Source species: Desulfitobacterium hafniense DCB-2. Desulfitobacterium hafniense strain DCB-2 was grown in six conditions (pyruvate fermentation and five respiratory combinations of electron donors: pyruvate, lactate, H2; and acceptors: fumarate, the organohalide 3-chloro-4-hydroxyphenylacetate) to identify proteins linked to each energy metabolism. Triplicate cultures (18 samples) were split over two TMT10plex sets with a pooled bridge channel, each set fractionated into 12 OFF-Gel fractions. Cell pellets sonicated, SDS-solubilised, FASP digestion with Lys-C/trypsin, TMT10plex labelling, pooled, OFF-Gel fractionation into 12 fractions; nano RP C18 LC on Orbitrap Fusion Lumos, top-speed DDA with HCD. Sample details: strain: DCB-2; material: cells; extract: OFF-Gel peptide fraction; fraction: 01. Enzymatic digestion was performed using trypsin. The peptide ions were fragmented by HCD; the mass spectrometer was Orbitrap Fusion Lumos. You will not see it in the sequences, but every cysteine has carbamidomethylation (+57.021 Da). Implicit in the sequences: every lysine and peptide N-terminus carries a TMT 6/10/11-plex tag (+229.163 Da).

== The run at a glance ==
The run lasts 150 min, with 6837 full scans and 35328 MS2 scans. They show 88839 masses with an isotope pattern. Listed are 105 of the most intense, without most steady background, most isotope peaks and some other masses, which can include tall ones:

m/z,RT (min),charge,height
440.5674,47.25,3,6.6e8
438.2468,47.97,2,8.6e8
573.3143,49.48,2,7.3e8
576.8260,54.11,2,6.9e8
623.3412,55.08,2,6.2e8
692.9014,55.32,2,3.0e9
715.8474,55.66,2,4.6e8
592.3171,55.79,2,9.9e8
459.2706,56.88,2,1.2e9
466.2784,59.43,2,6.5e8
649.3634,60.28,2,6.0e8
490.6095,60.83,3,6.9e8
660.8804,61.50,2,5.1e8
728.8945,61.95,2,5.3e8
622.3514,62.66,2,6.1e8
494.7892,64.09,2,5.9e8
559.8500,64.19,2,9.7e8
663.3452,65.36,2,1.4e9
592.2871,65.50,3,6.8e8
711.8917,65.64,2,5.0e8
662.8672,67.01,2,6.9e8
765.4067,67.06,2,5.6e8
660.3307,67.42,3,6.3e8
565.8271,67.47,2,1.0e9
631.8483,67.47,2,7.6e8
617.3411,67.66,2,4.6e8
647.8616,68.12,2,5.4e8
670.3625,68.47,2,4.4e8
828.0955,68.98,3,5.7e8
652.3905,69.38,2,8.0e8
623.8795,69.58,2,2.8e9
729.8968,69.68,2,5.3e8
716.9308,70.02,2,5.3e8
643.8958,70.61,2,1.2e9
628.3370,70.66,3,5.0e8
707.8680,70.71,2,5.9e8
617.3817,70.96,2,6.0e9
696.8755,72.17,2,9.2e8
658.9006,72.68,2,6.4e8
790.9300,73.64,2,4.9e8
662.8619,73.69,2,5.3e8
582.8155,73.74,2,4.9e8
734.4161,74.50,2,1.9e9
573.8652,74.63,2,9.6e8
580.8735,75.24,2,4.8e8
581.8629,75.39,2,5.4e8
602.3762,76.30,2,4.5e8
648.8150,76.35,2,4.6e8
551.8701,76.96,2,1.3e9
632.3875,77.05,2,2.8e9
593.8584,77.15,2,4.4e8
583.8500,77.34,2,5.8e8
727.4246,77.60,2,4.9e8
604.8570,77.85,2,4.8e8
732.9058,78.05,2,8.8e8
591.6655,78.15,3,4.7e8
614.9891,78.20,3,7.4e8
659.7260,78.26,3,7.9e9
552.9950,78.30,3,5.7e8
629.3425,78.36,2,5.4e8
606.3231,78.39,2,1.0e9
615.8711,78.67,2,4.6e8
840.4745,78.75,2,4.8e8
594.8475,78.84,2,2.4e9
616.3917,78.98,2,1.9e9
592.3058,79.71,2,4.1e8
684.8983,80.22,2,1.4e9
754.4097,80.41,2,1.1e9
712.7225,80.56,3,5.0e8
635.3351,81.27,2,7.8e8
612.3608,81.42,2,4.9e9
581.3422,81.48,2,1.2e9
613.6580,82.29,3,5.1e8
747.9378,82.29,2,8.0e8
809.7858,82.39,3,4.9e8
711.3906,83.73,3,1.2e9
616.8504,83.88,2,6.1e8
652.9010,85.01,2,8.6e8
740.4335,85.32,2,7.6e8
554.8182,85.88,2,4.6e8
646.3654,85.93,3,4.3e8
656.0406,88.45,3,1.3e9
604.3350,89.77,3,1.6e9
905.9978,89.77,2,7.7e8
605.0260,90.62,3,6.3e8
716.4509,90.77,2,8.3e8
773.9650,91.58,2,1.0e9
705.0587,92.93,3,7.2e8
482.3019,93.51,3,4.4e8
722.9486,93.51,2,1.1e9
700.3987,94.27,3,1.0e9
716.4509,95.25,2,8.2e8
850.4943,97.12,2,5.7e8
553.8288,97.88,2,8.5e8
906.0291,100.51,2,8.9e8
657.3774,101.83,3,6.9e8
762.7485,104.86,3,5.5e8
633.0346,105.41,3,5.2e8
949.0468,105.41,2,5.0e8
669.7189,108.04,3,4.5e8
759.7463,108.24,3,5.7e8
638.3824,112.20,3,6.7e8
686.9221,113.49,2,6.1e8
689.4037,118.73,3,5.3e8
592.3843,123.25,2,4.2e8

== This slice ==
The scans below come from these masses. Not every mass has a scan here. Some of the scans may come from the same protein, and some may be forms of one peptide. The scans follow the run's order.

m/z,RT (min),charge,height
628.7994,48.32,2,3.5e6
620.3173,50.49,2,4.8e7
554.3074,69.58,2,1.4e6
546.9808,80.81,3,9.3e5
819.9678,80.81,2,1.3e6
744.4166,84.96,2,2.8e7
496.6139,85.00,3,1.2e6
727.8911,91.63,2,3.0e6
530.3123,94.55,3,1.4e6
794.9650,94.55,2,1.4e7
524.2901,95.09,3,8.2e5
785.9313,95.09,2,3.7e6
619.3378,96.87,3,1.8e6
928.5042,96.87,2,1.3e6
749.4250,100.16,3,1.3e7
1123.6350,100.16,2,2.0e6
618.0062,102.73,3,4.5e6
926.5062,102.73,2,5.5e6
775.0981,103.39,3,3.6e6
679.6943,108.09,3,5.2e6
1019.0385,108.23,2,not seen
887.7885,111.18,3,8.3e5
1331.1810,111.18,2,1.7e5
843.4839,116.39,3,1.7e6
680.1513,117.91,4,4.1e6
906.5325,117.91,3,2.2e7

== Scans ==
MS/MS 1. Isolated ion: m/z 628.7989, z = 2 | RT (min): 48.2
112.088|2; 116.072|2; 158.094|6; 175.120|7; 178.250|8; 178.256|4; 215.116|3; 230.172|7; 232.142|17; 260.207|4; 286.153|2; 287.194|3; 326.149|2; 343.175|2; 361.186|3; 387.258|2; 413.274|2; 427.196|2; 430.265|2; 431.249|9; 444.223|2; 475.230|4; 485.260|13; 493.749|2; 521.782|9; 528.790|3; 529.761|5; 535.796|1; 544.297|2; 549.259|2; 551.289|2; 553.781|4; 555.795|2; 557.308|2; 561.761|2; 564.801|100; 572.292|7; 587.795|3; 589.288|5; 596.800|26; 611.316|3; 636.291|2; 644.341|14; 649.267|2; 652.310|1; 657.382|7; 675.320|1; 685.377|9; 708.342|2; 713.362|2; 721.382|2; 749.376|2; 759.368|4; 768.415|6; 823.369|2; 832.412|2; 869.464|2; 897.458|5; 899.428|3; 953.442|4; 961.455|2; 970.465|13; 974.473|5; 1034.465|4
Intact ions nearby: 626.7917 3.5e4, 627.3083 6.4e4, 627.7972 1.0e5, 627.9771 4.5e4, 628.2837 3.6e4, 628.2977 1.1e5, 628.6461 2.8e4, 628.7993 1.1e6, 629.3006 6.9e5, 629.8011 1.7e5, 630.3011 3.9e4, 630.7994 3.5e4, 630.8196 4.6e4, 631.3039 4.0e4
Likeliest peptide: GM(+15.99)DSLM(+15.99)EGR
Conf.: 90%
From: ABC transporter related (Dhaf_2246, B8FSR6)
Matched peaks: 596.800 (p-CH4SO(2+)) | 232.142 (y2) | 644.341 (y6-CH4SO) | 485.260 (b3-CH4SO) | 685.377 (b5-CH4SO) | 175.120 (y1) | 230.172 (intact tag) | 572.292 (b4-CH4SO) | 158.094 (y1-NH3) | 759.368 (y7-CH4SO) | 287.194 (b1) | 215.116 (y2-NH3) | 361.186 (y3) | 749.376 (b5) | 549.259 (b3) | 636.291 (b4) | 112.088 (imm. R-NH3) | 961.455 (b7-CH4SO) | 721.382 (a5) | 832.412 (b6-CH4SO) | 444.223 (y4-CH4SO) | 343.175 (y3-H2O) | 557.308 (y5-CH4SO) | 708.342 (y6) | 823.369 (y7)

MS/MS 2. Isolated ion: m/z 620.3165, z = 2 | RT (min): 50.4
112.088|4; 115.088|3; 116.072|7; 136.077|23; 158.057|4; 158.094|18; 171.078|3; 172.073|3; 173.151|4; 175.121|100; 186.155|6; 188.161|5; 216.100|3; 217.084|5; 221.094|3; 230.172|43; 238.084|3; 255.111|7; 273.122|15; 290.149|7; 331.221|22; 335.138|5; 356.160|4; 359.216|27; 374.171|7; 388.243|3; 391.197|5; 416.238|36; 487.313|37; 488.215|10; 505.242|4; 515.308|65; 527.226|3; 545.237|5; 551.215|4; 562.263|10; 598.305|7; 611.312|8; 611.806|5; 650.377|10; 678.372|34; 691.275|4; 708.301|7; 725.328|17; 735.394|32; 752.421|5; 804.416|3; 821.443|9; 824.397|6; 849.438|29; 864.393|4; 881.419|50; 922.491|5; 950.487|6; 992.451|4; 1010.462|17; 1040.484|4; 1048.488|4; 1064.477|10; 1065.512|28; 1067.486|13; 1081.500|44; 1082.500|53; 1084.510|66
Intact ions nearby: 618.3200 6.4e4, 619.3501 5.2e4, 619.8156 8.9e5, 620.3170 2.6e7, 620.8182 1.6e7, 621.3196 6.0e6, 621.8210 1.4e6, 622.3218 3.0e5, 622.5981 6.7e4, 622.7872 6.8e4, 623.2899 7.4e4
Likeliest peptide: EGVYGNTDR
Conf.: 99%
From: Nitrate reductase (napA, B8G227)
Matched peaks: 175.121 (y1) | 515.308 (b3) | 881.419 (y8) | 230.172 (intact tag) | 487.313 (a3) | 416.238 (b2) | 678.372 (b4) | 735.394 (b5) | 849.438 (b6) | 1065.512 (b8) | 359.216 (b1) | 136.077 (imm. Y) | 331.221 (a1) | 158.094 (y1-NH3) | 725.328 (y6) | 273.122 (y2-NH3) | 562.263 (y5) | 488.215 (y4-NH3) | 650.377 (a4) | 821.443 (a6) | 611.312 (p-H2O(2+)) | 374.171 (y3-NH3) | 290.149 (y2) | 708.301 (y6-NH3) | 824.397 (y7) | 950.487 (b7) | 922.491 (a7) | 391.197 (y3) | 335.138 (internal YGN) | 611.806 (p-NH3(2+)) | 217.084 (internal TD) | 545.237 (y5-NH3) | 112.088 (imm. R-NH3) | 505.242 (y4) | 864.393 (y8-NH3) | 1048.488 (b8-NH3) | 172.073 (internal GN) | 216.100 (internal NT) | 221.094 (internal YG) | 388.243 (a2)

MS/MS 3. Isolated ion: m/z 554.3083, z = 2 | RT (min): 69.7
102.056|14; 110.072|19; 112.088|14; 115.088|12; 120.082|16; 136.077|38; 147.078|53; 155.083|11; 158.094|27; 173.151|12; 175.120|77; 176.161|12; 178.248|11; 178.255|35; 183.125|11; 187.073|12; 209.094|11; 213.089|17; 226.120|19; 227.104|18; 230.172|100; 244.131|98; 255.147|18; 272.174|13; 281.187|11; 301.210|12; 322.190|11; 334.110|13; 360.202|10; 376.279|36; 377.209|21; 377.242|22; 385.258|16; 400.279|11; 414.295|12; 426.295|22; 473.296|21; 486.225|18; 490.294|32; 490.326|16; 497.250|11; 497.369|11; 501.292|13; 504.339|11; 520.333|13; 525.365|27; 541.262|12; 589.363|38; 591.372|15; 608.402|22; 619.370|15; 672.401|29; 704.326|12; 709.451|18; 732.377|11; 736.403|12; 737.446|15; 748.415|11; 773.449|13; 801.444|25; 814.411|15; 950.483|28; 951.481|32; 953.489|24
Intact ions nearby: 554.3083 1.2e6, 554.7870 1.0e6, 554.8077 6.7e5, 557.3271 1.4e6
Likeliest peptide: FLEEQGR
Conf.: 90%
From: Major facilitator superfamily MFS_1 (Dhaf_1482, B8FP09)
Matched peaks: 230.172 (intact tag) | 175.120 (y1) | 158.094 (y1-NH3) | 377.242 (b1) | 490.326 (b2) | 120.082 (imm. F) | 591.372 (a3) | 619.370 (b3) | 102.056 (imm. E) | 112.088 (imm. R-NH3) | 748.415 (b4) | 360.202 (y3)

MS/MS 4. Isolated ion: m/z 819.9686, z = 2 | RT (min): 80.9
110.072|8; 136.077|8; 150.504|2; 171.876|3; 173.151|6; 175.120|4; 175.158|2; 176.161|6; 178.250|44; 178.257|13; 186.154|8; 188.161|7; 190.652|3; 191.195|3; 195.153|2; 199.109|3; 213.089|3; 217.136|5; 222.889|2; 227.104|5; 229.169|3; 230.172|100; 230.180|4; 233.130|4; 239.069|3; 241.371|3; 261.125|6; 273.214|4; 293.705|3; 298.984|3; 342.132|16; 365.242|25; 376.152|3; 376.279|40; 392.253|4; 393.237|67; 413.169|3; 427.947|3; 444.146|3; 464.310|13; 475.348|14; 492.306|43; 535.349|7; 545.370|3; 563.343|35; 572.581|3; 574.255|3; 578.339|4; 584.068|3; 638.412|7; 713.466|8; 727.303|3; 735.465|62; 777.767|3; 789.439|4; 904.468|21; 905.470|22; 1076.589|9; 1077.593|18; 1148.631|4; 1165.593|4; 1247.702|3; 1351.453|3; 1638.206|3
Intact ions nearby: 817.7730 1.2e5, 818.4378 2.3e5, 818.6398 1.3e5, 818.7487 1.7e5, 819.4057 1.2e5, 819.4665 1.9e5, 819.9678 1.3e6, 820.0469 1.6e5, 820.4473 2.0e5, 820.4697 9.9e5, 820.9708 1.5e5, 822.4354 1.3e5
Likeliest peptide: YVAPEDPYVK
Conf.: 99%
From: Nitrate reductase (napA, B8G227)
Matched peaks: 230.172 (intact tag) | 393.237 (b1) | 735.465 (y4) | 492.306 (b2) | 376.279 (y1) | 563.343 (b3) | 365.242 (a1) | 905.470 (b6+i) | 904.468 (b6) | 342.132 (internal PED) | 475.348 (y2) | 464.310 (a2) | 1076.589 (y7) | 136.077 (imm. Y) | 638.412 (y3) | 535.349 (a3) | 261.125 (internal PY) | 227.104 (internal PE) | 233.130 (internal PY-CO) | 789.439 (b5) | 413.169 (internal APED) | 376.152 (internal DPY) | 199.109 (internal PE-CO) | 213.089 (internal DP)

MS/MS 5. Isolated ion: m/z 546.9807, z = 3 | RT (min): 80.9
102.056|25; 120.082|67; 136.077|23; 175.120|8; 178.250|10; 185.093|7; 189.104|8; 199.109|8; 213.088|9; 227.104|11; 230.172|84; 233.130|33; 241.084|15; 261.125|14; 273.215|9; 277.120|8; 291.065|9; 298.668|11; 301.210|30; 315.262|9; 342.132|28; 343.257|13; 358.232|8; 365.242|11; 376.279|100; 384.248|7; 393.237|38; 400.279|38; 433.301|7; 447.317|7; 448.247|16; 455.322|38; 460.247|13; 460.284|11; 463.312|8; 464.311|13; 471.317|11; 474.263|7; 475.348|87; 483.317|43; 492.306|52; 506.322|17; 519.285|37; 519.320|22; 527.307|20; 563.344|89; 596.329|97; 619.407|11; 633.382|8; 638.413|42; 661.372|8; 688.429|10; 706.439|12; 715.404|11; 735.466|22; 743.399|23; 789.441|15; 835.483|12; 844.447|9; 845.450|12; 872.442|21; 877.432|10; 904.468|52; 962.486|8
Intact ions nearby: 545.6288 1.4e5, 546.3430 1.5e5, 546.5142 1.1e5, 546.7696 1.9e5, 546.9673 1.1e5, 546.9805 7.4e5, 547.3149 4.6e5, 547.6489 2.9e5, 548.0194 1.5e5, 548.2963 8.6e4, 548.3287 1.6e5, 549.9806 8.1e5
The same neutral mass as scan 4, at another charge and at about the same time. Recurring here: that scan's b2, b3, b5, b6, y1, y2, y3 and y4.
Likeliest peptide: YVAPEDPYVK
Conf.: 99%
From: Nitrate reductase (napA, B8G227)
Matched peaks: 376.279 (y1) | 563.344 (b3) | 475.348 (y2) | 230.172 (intact tag) | 904.468 (b6) | 492.306 (b2) | 638.413 (y3) | 393.237 (b1) | 342.132 (internal PED) | 102.056 (imm. E) | 136.077 (imm. Y) | 735.466 (y4) | 789.441 (b5) | 464.311 (a2) | 365.242 (a1)

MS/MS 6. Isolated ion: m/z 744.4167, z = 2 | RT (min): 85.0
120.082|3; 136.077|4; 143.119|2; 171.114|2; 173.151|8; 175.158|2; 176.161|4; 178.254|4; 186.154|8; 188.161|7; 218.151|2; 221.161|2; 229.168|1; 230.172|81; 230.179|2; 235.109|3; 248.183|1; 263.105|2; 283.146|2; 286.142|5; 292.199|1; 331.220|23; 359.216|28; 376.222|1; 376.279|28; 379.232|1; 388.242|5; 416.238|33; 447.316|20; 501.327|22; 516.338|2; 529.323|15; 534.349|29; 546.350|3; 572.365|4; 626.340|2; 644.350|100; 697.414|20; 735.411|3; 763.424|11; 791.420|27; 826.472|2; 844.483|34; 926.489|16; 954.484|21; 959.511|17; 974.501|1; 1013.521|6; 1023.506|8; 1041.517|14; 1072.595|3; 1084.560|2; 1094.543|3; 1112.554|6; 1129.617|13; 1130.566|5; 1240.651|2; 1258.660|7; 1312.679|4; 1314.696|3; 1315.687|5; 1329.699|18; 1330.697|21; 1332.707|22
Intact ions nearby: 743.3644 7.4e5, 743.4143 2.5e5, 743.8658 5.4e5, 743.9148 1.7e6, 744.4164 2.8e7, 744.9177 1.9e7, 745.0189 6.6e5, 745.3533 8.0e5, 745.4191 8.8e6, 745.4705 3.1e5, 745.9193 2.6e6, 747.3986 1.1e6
Likeliest peptide: EGIDFYSAK
Conf.: 99%
From: Nitrate reductase (napA, B8G227)
Matched peaks: 644.350 (b4) | 230.172 (intact tag) | 844.483 (y5) | 416.238 (b2) | 534.349 (y3) | 376.279 (y1) | 359.216 (b1) | 791.420 (b5) | 331.220 (a1) | 501.327 (a3) | 954.484 (b6) | 447.316 (y2) | 697.414 (y4) | 959.511 (y6) | 926.489 (a6) | 529.323 (b3) | 1041.517 (b7) | 1129.617 (y8) | 763.424 (a5) | 1023.506 (b7-H2O) | 1112.554 (b8) | 1013.521 (a7) | 388.242 (a2) | 286.142 (internal GID) | 136.077 (imm. Y) | 735.411 (p-H2O(2+)) | 1094.543 (b8-H2O) | 120.082 (imm. F) | 1072.595 (y7) | 235.109 (internal DF-CO) | 1084.560 (a8) | 263.105 (internal DF) | 516.338 (y3-H2O) | 143.119 (internal GI-CO) | 626.340 (b4-H2O) | 826.472 (y5-H2O) | 171.114 (internal GI)

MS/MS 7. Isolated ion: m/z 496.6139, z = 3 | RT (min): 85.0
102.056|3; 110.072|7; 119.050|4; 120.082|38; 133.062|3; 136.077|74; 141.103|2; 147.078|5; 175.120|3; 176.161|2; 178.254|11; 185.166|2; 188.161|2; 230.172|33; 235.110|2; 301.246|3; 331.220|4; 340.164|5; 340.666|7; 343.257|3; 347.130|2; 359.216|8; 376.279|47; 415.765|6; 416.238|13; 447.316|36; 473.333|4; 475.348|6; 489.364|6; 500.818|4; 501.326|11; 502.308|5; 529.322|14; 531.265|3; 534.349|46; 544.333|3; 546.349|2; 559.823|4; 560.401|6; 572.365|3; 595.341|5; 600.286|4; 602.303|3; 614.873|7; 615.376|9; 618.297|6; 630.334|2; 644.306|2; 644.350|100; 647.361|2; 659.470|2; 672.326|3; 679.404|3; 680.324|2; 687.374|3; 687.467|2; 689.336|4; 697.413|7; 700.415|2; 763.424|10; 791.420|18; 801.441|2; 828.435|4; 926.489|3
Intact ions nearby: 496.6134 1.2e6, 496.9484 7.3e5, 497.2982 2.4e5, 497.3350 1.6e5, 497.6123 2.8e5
The same neutral mass as scan 6, in a different charge state and at about the same time. Recurring here: that scan's b2, b3, b4, b5, y1, y2, y3 and y4.
Likeliest peptide: EGIDFYSAK
Conf.: 99%
From: Nitrate reductase (napA, B8G227)
Matched peaks: 644.350 (b4) | 136.077 (imm. Y) | 376.279 (y1) | 534.349 (y3) | 120.082 (imm. F) | 447.316 (y2) | 230.172 (intact tag) | 791.420 (b5) | 529.322 (b3) | 416.238 (b2) | 501.326 (a3) | 763.424 (a5) | 359.216 (b1) | 697.413 (y4) | 331.220 (a1) | 679.404 (y4-H2O) | 102.056 (imm. E)

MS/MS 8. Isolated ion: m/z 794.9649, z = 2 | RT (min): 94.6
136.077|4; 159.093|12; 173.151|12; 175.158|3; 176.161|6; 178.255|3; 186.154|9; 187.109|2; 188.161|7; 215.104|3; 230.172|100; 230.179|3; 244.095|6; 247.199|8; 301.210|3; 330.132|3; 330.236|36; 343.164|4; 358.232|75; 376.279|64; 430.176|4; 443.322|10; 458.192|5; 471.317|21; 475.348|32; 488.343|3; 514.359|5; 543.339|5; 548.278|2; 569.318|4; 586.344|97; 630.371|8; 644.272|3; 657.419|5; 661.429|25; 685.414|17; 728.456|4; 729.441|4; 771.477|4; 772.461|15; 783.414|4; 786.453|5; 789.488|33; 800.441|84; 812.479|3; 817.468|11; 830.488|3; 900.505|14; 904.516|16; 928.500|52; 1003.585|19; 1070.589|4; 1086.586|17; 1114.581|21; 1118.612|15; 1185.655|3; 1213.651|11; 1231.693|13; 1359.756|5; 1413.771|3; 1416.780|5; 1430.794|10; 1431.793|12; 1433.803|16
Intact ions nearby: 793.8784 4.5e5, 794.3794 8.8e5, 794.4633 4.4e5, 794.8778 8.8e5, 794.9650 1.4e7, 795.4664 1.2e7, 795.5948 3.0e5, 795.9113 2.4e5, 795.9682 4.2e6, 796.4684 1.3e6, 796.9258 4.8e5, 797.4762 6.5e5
Likeliest peptide: QIDVDQWVK
Conf.: 99%
From: Nitrate reductase (napA, B8G227)
Matched peaks: 230.172 (intact tag) | 586.344 (b3) | 800.441 (b5) | 358.232 (b1) | 376.279 (y1) | 928.500 (b6) | 330.236 (a1) | 789.488 (y4) | 475.348 (y2) | 661.429 (y3) | 1114.581 (b7) | 471.317 (b2) | 1003.585 (y6) | 1086.586 (a7) | 685.414 (b4) | 904.516 (y5) | 1118.612 (y7) | 772.461 (y4-NH3) | 900.505 (a6) | 1231.693 (y8) | 159.093 (imm. W) | 1213.651 (b8) | 443.322 (a2) | 244.095 (internal DQ) | 657.419 (a4) | 458.192 (internal DVDQ) | 786.453 (p-NH3(2+)) | 771.477 (y4-H2O) | 783.414 (b5-NH3) | 569.318 (b3-NH3) | 343.164 (internal VDQ) | 430.176 (internal DQW) | 215.104 (internal DV) | 330.132 (internal DVD) | 1185.655 (a8) | 187.109 (internal DV-CO)

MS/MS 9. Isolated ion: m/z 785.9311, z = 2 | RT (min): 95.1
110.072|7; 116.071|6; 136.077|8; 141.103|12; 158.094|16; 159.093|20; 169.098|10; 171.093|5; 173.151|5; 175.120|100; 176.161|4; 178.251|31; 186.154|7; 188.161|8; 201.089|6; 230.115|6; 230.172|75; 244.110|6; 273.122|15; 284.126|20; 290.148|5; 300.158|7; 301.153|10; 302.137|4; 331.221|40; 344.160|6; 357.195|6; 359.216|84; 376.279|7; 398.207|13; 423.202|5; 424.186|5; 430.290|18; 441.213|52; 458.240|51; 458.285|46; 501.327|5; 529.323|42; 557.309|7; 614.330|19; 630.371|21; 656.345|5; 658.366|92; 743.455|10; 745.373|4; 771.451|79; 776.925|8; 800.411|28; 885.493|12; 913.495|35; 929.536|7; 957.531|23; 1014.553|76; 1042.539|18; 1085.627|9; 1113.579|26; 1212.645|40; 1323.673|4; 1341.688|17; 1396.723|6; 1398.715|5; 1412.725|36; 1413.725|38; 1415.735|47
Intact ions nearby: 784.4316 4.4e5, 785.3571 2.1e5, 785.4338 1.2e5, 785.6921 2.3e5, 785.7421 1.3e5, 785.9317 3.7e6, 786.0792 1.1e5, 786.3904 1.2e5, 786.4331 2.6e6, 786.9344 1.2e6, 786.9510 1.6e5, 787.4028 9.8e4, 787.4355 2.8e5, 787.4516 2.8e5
Likeliest peptide: EVAELWGVPADR
Conf.: 99%
From: Nitrate reductase (napA, B8G227)
Matched peaks: 175.120 (y1) | 658.366 (b4) | 359.216 (b1) | 771.451 (b5) | 1014.553 (b7) | 230.172 (intact tag) | 441.213 (y4-NH3) | 458.240 (y4) | 458.285 (b2) | 529.323 (b3) | 331.221 (a1) | 1212.645 (y11) | 913.495 (y8) | 800.411 (y7) | 1113.579 (y10) | 957.531 (b6) | 630.371 (a4) | 159.093 (imm. W) | 284.126 (internal PAD) | 614.330 (y6) | 430.290 (a2) | 1042.539 (y9) | 158.094 (y1-NH3) | 273.122 (y2-NH3) | 141.103 (internal PA-CO) | 169.098 (internal PA) | 743.455 (a5) | 776.925 (p-H2O(2+)) | 929.536 (a6) | 557.309 (y5) | 300.158 (internal VAE) | 344.160 (y3-NH3) | 357.195 (internal LWG) | 201.089 (internal AE) | 244.110 (internal WG) | 501.327 (a3) | 290.148 (y2)

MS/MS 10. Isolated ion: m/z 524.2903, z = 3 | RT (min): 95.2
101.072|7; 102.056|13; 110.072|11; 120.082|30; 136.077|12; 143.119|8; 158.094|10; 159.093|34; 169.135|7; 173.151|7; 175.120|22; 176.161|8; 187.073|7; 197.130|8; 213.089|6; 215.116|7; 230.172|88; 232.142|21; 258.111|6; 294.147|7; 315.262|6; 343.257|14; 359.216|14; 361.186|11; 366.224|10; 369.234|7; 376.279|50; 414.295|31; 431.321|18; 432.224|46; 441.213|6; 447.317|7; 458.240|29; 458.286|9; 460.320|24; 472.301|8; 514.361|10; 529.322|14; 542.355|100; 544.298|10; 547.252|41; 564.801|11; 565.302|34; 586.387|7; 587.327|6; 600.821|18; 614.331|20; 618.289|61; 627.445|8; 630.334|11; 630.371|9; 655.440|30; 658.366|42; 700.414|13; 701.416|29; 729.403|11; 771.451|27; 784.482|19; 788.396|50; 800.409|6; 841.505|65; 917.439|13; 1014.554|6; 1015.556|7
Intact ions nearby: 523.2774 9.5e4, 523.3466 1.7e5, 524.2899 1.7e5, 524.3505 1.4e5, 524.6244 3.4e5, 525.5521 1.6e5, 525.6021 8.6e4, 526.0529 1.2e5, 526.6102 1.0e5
Same neutral mass as scan 9, in a different charge state and at about the same time. Shared peaks include scan 9's b3, b4, b5, b7, y1, y4, y6 and y7.
Likeliest peptide: EVAELWGVPADR
Conf.: 99%
From: Nitrate reductase (napA, B8G227)
Matched peaks: 230.172 (intact tag) | 658.366 (b4) | 159.093 (imm. W) | 458.240 (y4) | 771.451 (b5) | 175.120 (y1) | 614.331 (y6) | 529.322 (b3) | 359.216 (b1) | 102.056 (imm. E) | 361.186 (y3) | 158.094 (y1-NH3) | 458.286 (b2) | 630.371 (a4) | 1015.556 (b7+i) | 441.213 (y4-NH3) | 800.409 (y7) | 1014.554 (b7)
Likely also present: LAQLEGLADAEGR (3+), giving 232.142 (y2) | 414.295 (b2) | 432.224 (y4) | 542.355 (b3) | 547.252 (y5) | 618.289 (y6) | 655.440 (b4) | 784.482 (b5) | 788.396 (y8) | 841.505 (b6) | 917.439 (y9)

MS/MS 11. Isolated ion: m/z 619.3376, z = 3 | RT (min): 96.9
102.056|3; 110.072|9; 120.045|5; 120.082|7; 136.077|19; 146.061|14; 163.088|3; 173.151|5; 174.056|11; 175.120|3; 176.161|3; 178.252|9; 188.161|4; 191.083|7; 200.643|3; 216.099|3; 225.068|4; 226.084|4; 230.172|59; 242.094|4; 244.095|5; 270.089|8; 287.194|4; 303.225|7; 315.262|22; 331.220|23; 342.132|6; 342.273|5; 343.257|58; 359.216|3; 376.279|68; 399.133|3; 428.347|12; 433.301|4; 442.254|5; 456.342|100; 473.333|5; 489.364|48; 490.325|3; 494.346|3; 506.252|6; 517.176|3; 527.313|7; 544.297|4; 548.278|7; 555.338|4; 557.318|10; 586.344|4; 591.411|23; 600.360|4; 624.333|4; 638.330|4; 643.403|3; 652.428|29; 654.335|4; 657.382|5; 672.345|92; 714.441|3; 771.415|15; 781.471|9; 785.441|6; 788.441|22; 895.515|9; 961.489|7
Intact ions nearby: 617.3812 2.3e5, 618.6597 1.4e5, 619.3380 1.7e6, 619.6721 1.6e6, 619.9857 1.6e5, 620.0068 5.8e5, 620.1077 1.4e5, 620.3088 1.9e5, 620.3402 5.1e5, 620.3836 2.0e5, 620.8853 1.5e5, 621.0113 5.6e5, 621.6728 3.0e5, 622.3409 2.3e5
Likeliest peptide: TPEDVW(+3.99)NEYLK
Conf.: 90%
From: Nitrate reductase (napA, B8G227)
Matched peaks: 672.345 (b4) | 376.279 (y1) | 230.172 (intact tag) | 489.364 (y2) | 652.428 (y3) | 331.220 (b1) | 136.077 (imm. Y) | 771.415 (b5) | 557.318 (b3) | 895.515 (y5) | 781.471 (y4) | 303.225 (a1) | 961.489 (b6) | 342.132 (internal PED) | 654.335 (b4-H2O) | 102.056 (imm. E)

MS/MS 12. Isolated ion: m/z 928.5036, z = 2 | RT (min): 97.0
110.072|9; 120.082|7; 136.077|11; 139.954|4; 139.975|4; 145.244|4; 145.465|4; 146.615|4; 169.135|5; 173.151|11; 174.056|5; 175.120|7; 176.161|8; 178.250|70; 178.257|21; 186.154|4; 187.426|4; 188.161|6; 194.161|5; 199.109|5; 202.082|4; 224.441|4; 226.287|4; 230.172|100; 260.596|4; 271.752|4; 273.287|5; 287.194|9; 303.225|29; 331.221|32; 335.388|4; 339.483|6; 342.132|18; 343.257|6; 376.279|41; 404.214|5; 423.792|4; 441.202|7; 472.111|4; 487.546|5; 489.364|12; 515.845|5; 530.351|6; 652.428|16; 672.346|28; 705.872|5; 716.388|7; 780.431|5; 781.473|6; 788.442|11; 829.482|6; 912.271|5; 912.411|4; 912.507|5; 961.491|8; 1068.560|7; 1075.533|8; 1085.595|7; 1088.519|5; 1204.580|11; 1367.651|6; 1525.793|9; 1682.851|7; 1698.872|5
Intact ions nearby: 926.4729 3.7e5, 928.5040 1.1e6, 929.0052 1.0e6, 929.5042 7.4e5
The same neutral mass as scan 11, at another charge and at about the same time. Recurring here: that scan's b1, b4, b6, y1, y2, y3 and y4.
Likeliest peptide: TPEDVW(+3.99)NEYLK
Conf.: 90%
From: Nitrate reductase (napA, B8G227)
Matched peaks: 230.172 (intact tag) | 376.279 (y1) | 331.221 (b1) | 303.225 (a1) | 672.346 (b4) | 342.132 (internal PED) | 652.428 (y3) | 489.364 (y2) | 1204.580 (b8) | 136.077 (imm. Y) | 1525.793 (y10) | 961.491 (b6) | 1075.533 (b7) | 1085.595 (y6) | 441.202 (internal PEDV) | 1068.560 (y6-NH3) | 1367.651 (b9) | 781.473 (y4)

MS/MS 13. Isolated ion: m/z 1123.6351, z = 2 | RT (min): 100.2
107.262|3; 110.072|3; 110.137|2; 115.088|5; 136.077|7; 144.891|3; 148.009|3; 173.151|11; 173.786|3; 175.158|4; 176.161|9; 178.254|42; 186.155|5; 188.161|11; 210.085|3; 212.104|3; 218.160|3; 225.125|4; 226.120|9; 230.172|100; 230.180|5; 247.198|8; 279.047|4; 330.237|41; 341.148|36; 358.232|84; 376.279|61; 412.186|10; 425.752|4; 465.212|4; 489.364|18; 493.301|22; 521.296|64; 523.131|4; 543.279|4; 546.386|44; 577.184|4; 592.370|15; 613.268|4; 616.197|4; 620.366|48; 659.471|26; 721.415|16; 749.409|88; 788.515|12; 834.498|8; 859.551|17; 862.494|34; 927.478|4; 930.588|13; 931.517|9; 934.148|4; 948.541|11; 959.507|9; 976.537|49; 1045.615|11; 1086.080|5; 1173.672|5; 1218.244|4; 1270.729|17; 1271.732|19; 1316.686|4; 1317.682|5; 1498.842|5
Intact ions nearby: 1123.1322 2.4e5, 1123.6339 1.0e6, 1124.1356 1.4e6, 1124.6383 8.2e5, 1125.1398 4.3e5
Likeliest peptide: QYVELNPQDAAELGIK
Conf.: 99%
From: Nitrate reductase (napA, B8G227)
Matched peaks: 230.172 (intact tag) | 749.409 (b4) | 358.232 (b1) | 521.296 (b2) | 376.279 (y1) | 976.537 (b6) | 620.366 (b3) | 546.386 (y3) | 330.237 (a1) | 341.148 (internal PQD) | 862.494 (b5) | 659.471 (y4) | 493.301 (a2) | 1271.732 (y10+i) | 489.364 (y2) | 1270.729 (y10) | 859.551 (y6) | 721.415 (a4) | 592.370 (a3) | 930.588 (y7) | 788.515 (y5) | 948.541 (a6) | 1045.615 (y8) | 412.186 (internal PQDA) | 226.120 (internal PQ) | 959.507 (b6-NH3) | 834.498 (a5) | 136.077 (imm. Y) | 1317.682 (b9+i) | 1173.672 (y9) | 1316.686 (b9) | 212.104 (internal NP)

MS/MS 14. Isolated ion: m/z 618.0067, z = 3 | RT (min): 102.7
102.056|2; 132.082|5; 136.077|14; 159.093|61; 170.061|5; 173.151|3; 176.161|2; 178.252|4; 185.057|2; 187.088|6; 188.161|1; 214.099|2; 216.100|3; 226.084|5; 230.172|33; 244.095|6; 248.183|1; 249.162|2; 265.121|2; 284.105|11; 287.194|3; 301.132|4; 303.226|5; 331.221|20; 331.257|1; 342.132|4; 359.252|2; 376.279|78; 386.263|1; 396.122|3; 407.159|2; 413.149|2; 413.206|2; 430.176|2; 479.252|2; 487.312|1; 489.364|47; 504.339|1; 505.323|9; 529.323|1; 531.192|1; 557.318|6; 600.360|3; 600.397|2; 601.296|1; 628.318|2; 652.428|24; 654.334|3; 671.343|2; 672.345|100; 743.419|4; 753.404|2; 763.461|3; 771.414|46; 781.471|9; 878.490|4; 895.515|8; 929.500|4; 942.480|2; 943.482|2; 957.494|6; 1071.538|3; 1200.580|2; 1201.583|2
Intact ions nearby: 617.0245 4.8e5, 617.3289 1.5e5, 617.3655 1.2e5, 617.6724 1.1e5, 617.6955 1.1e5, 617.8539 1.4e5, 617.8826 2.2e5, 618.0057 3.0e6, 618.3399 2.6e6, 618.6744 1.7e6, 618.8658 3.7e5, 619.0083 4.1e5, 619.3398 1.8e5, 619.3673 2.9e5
Relative to scan 11, this peptide measures about 3.99 Da lighter. The peaks in common include scan 11's b3, b4, b5, y1, y2, y3, y4 and y5. Moved by the same mass: that scan's b6 to 957.494.
Likeliest peptide: TPEDVWNEYLK
Conf.: 99%
From: Nitrate reductase (napA, B8G227)
Matched peaks: 672.345 (b4) | 376.279 (y1) | 159.093 (imm. W) | 489.364 (y2) | 771.414 (b5) | 230.172 (intact tag) | 652.428 (y3) | 331.221 (b1) | 136.077 (imm. Y) | 781.471 (y4) | 895.515 (y5) | 557.318 (b3) | 957.494 (b6) | 244.095 (internal NE) | 226.084 (internal NE-H2O) | 303.226 (a1) | 342.132 (internal PED) | 743.419 (a5) | 301.132 (internal WN) | 878.490 (y5-NH3) | 929.500 (a6) | 1071.538 (b7) | 763.461 (y4-H2O) | 216.100 (internal NE-CO) | 654.334 (b4-H2O) | 1201.583 (b8+i) | 1200.580 (b8) | 102.056 (imm. E) | 359.252 (y1-NH3) | 430.176 (internal WNE) | 753.404 (b5-H2O) | 407.159 (internal NEY) | 529.323 (a3)

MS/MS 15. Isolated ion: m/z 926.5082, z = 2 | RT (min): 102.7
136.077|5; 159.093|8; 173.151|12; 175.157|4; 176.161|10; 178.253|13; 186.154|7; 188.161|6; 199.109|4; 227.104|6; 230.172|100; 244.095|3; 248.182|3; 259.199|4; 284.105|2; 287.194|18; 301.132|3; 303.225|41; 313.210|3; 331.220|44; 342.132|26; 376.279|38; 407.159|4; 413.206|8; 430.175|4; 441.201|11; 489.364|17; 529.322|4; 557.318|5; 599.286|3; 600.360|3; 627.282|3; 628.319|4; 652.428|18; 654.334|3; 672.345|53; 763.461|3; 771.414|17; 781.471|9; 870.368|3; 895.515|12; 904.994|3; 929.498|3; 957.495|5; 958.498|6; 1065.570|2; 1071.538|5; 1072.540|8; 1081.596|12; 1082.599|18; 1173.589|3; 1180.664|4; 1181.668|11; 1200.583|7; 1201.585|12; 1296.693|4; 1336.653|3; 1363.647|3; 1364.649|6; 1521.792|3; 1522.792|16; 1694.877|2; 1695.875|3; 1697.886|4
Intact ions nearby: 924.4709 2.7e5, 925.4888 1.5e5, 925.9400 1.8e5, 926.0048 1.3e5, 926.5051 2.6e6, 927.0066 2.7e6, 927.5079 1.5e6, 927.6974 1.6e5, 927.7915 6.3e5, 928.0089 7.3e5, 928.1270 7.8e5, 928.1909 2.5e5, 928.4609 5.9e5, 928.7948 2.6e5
The same neutral mass as scan 14, in a different charge state and at about the same time. The peaks in common include that scan's b6, b7, b8, y1, y2, y3, y4 and y5.
Likeliest peptide: TPEDVWNEYLK
Conf.: 99%
From: Nitrate reductase (napA, B8G227)
Matched peaks: 230.172 (intact tag) | 672.345 (b4) | 331.220 (b1) | 303.225 (a1) | 376.279 (y1) | 342.132 (internal PED) | 652.428 (y3) | 489.364 (y2) | 771.414 (b5) | 895.515 (y5) | 1081.596 (y6) | 441.201 (internal PEDV) | 781.471 (y4) | 159.093 (imm. W) | 1200.583 (b8) | 958.498 (b6+i) | 227.104 (internal PE) | 957.495 (b6) | 557.318 (b3) | 136.077 (imm. Y) | 1071.538 (b7) | 1180.664 (y7) | 199.109 (internal PE-CO) | 430.175 (internal WNE) | 407.159 (internal NEY) | 529.322 (a3) | 763.461 (y4-H2O) | 929.498 (a6) | 1521.792 (y10) | 244.095 (internal NE) | 301.132 (internal WN) | 1363.647 (b9) | 627.282 (internal PEDVW) | 654.334 (b4-H2O)

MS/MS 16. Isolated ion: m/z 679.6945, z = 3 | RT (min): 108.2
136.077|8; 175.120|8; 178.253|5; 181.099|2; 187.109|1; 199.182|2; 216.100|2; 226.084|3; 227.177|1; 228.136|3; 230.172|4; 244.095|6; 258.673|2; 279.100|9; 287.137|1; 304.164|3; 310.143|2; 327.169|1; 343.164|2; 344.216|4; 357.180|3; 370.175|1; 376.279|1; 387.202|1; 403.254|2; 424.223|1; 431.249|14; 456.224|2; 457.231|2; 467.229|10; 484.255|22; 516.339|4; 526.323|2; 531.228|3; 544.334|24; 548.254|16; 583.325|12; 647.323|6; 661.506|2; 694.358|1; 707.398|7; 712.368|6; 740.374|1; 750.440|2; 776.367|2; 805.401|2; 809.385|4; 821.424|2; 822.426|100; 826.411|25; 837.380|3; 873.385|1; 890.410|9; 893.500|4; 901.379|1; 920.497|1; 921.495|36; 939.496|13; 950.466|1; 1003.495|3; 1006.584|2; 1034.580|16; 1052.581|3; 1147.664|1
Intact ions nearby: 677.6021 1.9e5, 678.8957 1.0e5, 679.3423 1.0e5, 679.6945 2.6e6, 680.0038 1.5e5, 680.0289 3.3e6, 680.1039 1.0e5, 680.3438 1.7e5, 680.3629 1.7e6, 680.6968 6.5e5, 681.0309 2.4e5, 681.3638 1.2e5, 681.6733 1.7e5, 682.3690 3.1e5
Likeliest peptide: NSIYDVLINEVPM(+15.99)ER
Conf.: 99%
From: Sporulation initiation inhibitor protein Soj (Dhaf_4954, B8G0L0)
Matched peaks: 822.426 (b5) | 921.495 (b6) | 826.411 (y7-CH4SO) | 544.334 (b3) | 484.255 (y4-CH4SO) | 1034.580 (b7) | 548.254 (y4) | 431.249 (b2) | 939.496 (y8-CH4SO) | 583.325 (y5-CH4SO) | 279.100 (internal YD) | 890.410 (y7) | 136.077 (imm. Y) | 175.120 (y1) | 707.398 (b4) | 244.095 (internal NE) | 647.323 (y5) | 712.368 (y6-CH4SO) | 230.172 (intact tag) | 893.500 (a6) | 344.216 (b1) | 516.339 (a3) | 1003.495 (y8) | 228.136 (internal IN) | 531.228 (y4-NH3) | 1052.581 (y9-CH4SO) | 357.180 (internal INE) | 226.084 (internal NE-H2O) | 304.164 (y2) | 199.182 (internal LI-CO) | 776.367 (y6) | 403.254 (a2) | 216.100 (internal NE-CO) | 526.323 (b3-H2O) | 1006.584 (a7) | 805.401 (b5-NH3) | 343.164 (internal NEV) | 287.137 (y2-NH3) | 387.202 (y3-CH4SO) | 1147.664 (b8) | 227.177 (internal LI) | 873.385 (y7-NH3)

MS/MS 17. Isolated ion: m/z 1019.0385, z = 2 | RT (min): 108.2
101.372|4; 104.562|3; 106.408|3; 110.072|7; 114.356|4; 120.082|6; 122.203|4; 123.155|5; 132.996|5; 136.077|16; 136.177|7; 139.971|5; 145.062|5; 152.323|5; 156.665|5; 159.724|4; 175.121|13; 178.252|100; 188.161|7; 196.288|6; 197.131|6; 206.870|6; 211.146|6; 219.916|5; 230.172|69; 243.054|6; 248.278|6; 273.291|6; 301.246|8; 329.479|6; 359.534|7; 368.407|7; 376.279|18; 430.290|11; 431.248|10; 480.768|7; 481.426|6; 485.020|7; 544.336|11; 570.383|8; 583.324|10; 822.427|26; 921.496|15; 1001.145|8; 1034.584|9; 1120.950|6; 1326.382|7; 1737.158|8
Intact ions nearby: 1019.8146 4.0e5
The same neutral mass as scan 16, in a different charge state and at about the same time. Recurring here: that scan's b2, b3, b5, b6, b7 and y1.
Likeliest peptide: NSIYDVLINEVPM(+15.99)ER
Conf.: 90%
From: Sporulation initiation inhibitor protein Soj (Dhaf_4954, B8G0L0)
Matched peaks: 230.172 (intact tag) | 822.427 (b5) | 136.077 (imm. Y) | 921.496 (b6) | 175.121 (y1) | 544.336 (b3) | 431.248 (b2) | 583.324 (y5-CH4SO) | 1034.584 (b7)

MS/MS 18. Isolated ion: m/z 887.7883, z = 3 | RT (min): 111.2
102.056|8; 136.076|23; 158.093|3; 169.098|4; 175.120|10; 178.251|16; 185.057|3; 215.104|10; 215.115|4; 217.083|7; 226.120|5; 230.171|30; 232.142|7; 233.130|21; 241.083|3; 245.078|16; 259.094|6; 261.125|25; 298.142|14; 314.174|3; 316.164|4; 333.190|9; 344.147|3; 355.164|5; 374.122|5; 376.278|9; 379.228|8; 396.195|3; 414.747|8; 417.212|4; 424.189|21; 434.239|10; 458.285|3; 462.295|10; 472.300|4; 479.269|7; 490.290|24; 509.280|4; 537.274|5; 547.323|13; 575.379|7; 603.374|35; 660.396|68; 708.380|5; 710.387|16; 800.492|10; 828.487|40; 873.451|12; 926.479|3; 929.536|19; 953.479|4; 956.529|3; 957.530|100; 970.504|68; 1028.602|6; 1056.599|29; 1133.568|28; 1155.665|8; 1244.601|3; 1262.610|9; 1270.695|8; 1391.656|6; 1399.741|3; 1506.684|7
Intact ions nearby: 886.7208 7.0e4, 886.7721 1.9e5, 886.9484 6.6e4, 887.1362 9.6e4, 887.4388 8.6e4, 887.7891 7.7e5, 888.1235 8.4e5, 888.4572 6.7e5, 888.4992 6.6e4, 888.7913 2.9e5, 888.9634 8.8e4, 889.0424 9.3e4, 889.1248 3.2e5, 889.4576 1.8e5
Likeliest peptide: PYLGPAEVVDEEYPYYLTTGR
Conf.: 99%
From: Nitrate reductase (napA, B8G227)
Matched peaks: 957.530 (b7) | 970.504 (y8) | 660.396 (b4) | 828.487 (b6) | 603.374 (b3) | 230.171 (intact tag) | 1056.599 (b8) | 1133.568 (y9) | 261.125 (internal YP) | 490.290 (b2) | 136.076 (imm. Y) | 424.189 (internal YPY) | 233.130 (internal YP-CO) | 929.536 (a7) | 245.078 (internal DE) | 710.387 (y6) | 298.142 (internal PAE) | 547.323 (y5) | 873.451 (y7) | 800.492 (a6) | 175.120 (y1) | 462.295 (a2) | 434.239 (y4) | 215.104 (internal VD) | 1262.610 (y10) | 333.190 (y3) | 102.056 (imm. E) | 1270.695 (b10) | 1155.665 (b9) | 217.083 (internal DE-CO) | 232.142 (y2) | 575.379 (a3) | 1506.684 (y12) | 1028.602 (a8) | 1391.656 (y11) | 259.094 (internal EE) | 374.122 (internal DEE) | 355.164 (internal GPAE) | 226.120 (internal GPA) | 537.274 (internal PYYL) | 169.098 (internal PA) | 316.164 (y3-NH3) | 215.115 (y2-NH3) | 953.479 (y8-NH3) | 417.212 (y4-NH3) | 158.093 (y1-NH3) | 1399.741 (b11) | 1244.601 (y10-H2O) | 241.083 (internal EE-H2O) | 344.147 (internal VDE) | 314.174 (internal VVD)

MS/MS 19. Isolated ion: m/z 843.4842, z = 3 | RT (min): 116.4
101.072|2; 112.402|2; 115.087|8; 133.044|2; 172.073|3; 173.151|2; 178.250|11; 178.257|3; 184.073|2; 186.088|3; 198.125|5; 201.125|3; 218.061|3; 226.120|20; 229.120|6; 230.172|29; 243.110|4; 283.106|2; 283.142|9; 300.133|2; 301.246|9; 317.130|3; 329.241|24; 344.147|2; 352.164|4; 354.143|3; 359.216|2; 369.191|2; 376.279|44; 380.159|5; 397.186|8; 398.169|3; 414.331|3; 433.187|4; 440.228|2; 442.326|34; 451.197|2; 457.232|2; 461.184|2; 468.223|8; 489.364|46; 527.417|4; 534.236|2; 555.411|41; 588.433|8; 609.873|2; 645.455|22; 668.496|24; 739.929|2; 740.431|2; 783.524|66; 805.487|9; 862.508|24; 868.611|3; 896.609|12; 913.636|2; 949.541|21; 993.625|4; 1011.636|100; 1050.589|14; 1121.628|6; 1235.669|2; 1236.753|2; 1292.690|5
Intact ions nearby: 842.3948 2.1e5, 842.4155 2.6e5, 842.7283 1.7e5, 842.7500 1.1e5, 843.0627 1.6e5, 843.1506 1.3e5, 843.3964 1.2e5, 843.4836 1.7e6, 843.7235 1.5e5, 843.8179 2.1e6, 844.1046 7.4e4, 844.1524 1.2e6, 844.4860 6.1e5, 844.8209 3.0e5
Likeliest peptide: VLLLDLDPQGNATSGCGVIK
Conf.: 99%
From: Sporulation initiation inhibitor protein Soj (Dhaf_4954, B8G0L0)
Matched peaks: 1011.636 (b7) | 783.524 (b5) | 489.364 (y2) | 376.279 (y1) | 555.411 (b3) | 442.326 (b2) | 230.172 (intact tag) | 329.241 (b1) | 668.496 (b4) | 862.508 (y6) | 645.455 (y4) | 949.541 (y7) | 226.120 (internal PQ) | 1050.589 (y8) | 896.609 (b6) | 283.142 (internal PQG) | 301.246 (a1) | 805.487 (y5) | 588.433 (y3) | 468.223 (internal PQGNA) | 397.186 (internal PQGN) | 229.120 (internal LD) | 1121.628 (y9) | 198.125 (internal PQ-CO) | 1292.690 (y11) | 527.417 (a3) | 993.625 (b7-H2O) | 243.110 (internal GNA) | 201.125 (internal LD-CO) | 172.073 (internal GN) | 317.130 (internal CGV) | 868.611 (a6) | 218.061 (internal GC) | 186.088 (internal QG) | 414.331 (a2) | 398.169 (internal DPQG) | 133.044 (imm. C(cam)) | 1235.669 (y10) | 1236.753 (b9) | 300.133 (internal QGN) | 457.232 (internal LDLD) | 344.147 (internal DLD) | 101.072 (imm. Q)

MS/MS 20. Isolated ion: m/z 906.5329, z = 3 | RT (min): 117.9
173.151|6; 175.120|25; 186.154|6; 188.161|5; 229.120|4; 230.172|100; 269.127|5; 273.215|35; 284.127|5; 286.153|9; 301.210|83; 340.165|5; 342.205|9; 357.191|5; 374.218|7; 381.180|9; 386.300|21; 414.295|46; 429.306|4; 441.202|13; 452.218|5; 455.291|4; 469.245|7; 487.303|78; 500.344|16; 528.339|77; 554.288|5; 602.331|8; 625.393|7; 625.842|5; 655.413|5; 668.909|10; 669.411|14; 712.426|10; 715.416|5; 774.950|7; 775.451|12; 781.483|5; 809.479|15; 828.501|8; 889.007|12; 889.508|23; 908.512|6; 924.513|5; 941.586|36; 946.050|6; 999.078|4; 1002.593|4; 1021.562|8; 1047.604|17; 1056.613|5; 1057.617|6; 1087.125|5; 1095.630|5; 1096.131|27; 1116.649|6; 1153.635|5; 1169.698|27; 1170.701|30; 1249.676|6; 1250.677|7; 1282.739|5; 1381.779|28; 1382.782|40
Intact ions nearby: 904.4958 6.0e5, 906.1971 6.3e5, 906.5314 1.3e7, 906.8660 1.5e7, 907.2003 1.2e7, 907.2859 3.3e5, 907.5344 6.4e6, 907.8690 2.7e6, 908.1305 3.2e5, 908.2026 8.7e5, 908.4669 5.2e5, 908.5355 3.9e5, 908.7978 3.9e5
Likeliest peptide: AINPPGEAKPDLDILLDLAQR
Conf.: 99%
From: Nitrate reductase (napA, B8G227)
Matched peaks: 230.172 (intact tag) | 301.210 (b1) | 487.303 (y4) | 528.339 (b3) | 414.295 (b2) | 1382.782 (y12+i) | 941.586 (y8) | 273.215 (a1) | 1170.701 (y10+i) | 1381.779 (y12) | 1169.698 (y10) | 175.120 (y1) | 889.508 (b13(2+)+i) | 386.300 (a2) | 500.344 (a3) | 809.479 (internal PPGEAK) | 669.411 (b9(2+)+i) | 441.202 (internal PDLD) | 775.451 (b11(2+)+i) | 889.007 (b13(2+)) | 712.426 (internal PGEAK) | 668.909 (b9(2+)) | 342.205 (internal LDI) | 286.153 (y2-NH3) | 381.180 (internal PPGE) | 828.501 (y7) | 602.331 (y5) | 774.950 (b11(2+)) | 625.393 (b4) | 374.218 (y3) | 908.512 (b7) | 1057.617 (y9+i) | 715.416 (y6) | 1056.613 (y9) | 1095.630 (y18(2+)) | 357.191 (y3-NH3) | 1087.125 (y18-NH3(2+)) | 452.218 (internal PPGEA) | 284.127 (internal PGE) | 554.288 (internal PDLDI) | 455.291 (internal LDIL) | 229.120 (internal DL) | 429.306 (internal AK)

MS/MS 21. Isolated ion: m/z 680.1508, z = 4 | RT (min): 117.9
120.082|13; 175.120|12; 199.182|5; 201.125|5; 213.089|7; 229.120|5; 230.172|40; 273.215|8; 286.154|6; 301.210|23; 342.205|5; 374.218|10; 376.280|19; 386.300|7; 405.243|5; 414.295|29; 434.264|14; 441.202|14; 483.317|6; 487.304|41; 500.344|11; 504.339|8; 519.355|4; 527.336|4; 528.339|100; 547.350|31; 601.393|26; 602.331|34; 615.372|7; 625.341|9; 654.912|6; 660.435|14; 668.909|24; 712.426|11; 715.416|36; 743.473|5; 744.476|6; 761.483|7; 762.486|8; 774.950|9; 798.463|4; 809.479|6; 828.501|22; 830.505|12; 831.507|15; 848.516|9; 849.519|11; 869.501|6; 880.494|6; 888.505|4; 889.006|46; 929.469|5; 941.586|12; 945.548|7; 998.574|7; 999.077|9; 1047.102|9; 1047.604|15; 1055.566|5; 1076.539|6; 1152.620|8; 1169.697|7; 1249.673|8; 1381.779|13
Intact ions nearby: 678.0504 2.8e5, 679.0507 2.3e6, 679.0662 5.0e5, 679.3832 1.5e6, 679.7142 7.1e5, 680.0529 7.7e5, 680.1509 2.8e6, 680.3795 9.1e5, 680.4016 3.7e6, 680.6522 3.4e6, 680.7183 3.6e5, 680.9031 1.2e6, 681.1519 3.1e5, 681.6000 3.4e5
The same neutral mass as scan 20, at another charge and at about the same time. Shared peaks include scan 20's y3, y4, y5, y6, y7, y8, y10 and y12.
Likeliest peptide: AINPPGEAKPDLDILLDLAQR
Conf.: 99%
From: Nitrate reductase (napA, B8G227)
Matched peaks: 528.339 (b3) | 889.006 (b13(2+)) | 487.304 (y4) | 230.172 (intact tag) | 715.416 (y6) | 602.331 (y5) | 414.295 (b2) | 668.909 (b9(2+)) | 301.210 (b1) | 828.501 (y7) | 1047.604 (y17(2+)+i) | 441.202 (internal PDLD) | 1381.779 (y12) | 941.586 (y8) | 175.120 (y1) | 712.426 (internal PGEAK) | 500.344 (a3) | 374.218 (y3) | 999.077 (y16(2+)+i) | 1047.102 (y17(2+)) | 774.950 (b11(2+)) | 273.215 (a1) | 213.089 (internal PD) | 386.300 (a2) | 1169.697 (y10) | 945.548 (b14(2+)) | 615.372 (internal GEAK) | 998.574 (y16(2+)) | 286.154 (y2-NH3) | 880.494 (b13-NH3(2+)) | 809.479 (internal PPGEAK) | 229.120 (internal DL) | 201.125 (internal DL-CO) | 342.205 (internal LDI)

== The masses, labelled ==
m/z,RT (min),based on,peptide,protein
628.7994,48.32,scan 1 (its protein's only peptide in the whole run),GM(+15.99)DSLM(+15.99)EGR,ABC transporter related (B8FSR6) (rests on one peptide)
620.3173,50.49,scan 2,EGVYGNTDR,napA
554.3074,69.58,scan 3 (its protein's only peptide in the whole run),FLEEQGR,Major facilitator superfamily MFS_1 (B8FP09) (rests on one peptide)
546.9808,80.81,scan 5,YVAPEDPYVK,napA
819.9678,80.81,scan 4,YVAPEDPYVK,napA
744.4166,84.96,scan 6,EGIDFYSAK,napA
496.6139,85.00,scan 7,EGIDFYSAK,napA
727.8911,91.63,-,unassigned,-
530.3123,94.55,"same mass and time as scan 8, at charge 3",QIDVDQWVK,napA
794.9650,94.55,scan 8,QIDVDQWVK,napA
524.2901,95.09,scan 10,EVAELWGVPADR,napA
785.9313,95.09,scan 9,EVAELWGVPADR,napA
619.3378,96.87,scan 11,TPEDVW(+3.99)NEYLK,napA
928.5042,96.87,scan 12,TPEDVW(+3.99)NEYLK,napA
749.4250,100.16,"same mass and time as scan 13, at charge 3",QYVELNPQDAAELGIK,napA
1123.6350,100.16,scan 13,QYVELNPQDAAELGIK,napA
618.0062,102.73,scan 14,TPEDVWNEYLK,napA
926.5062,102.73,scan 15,TPEDVWNEYLK,napA
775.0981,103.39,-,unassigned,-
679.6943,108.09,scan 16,NSIYDVLINEVPM(+15.99)ER,Sporulation initiation inhibitor protein Soj (B8G0L0)
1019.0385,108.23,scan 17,NSIYDVLINEVPM(+15.99)ER,Sporulation initiation inhibitor protein Soj (B8G0L0)
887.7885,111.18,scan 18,PYLGPAEVVDEEYPYYLTTGR,napA
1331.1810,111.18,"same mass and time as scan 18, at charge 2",PYLGPAEVVDEEYPYYLTTGR,napA
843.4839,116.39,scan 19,VLLLDLDPQGNATSGCGVIK,Sporulation initiation inhibitor protein Soj (B8G0L0)
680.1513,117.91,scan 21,AINPPGEAKPDLDILLDLAQR,napA
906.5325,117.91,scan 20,AINPPGEAKPDLDILLDLAQR,napA

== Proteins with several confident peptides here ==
- Scans 2, 4, 5, 6, 7, 8, 9, 10, 11, 12, 13, 14, 15, 18, 20 and 21: 9 peptides of Nitrate reductase (napA, B8G227). These scans cover residues 44-52, 418-429, 507-515, 523-543, 554-564, 602-620, 630-650 and 674-689 of its 758 residues.
- Scans 16, 17 and 19: 2 peptides of Sporulation initiation inhibitor protein Soj (Dhaf_4954, B8G0L0). These scans cover residues 34-53 and 58-72 of its 253 residues.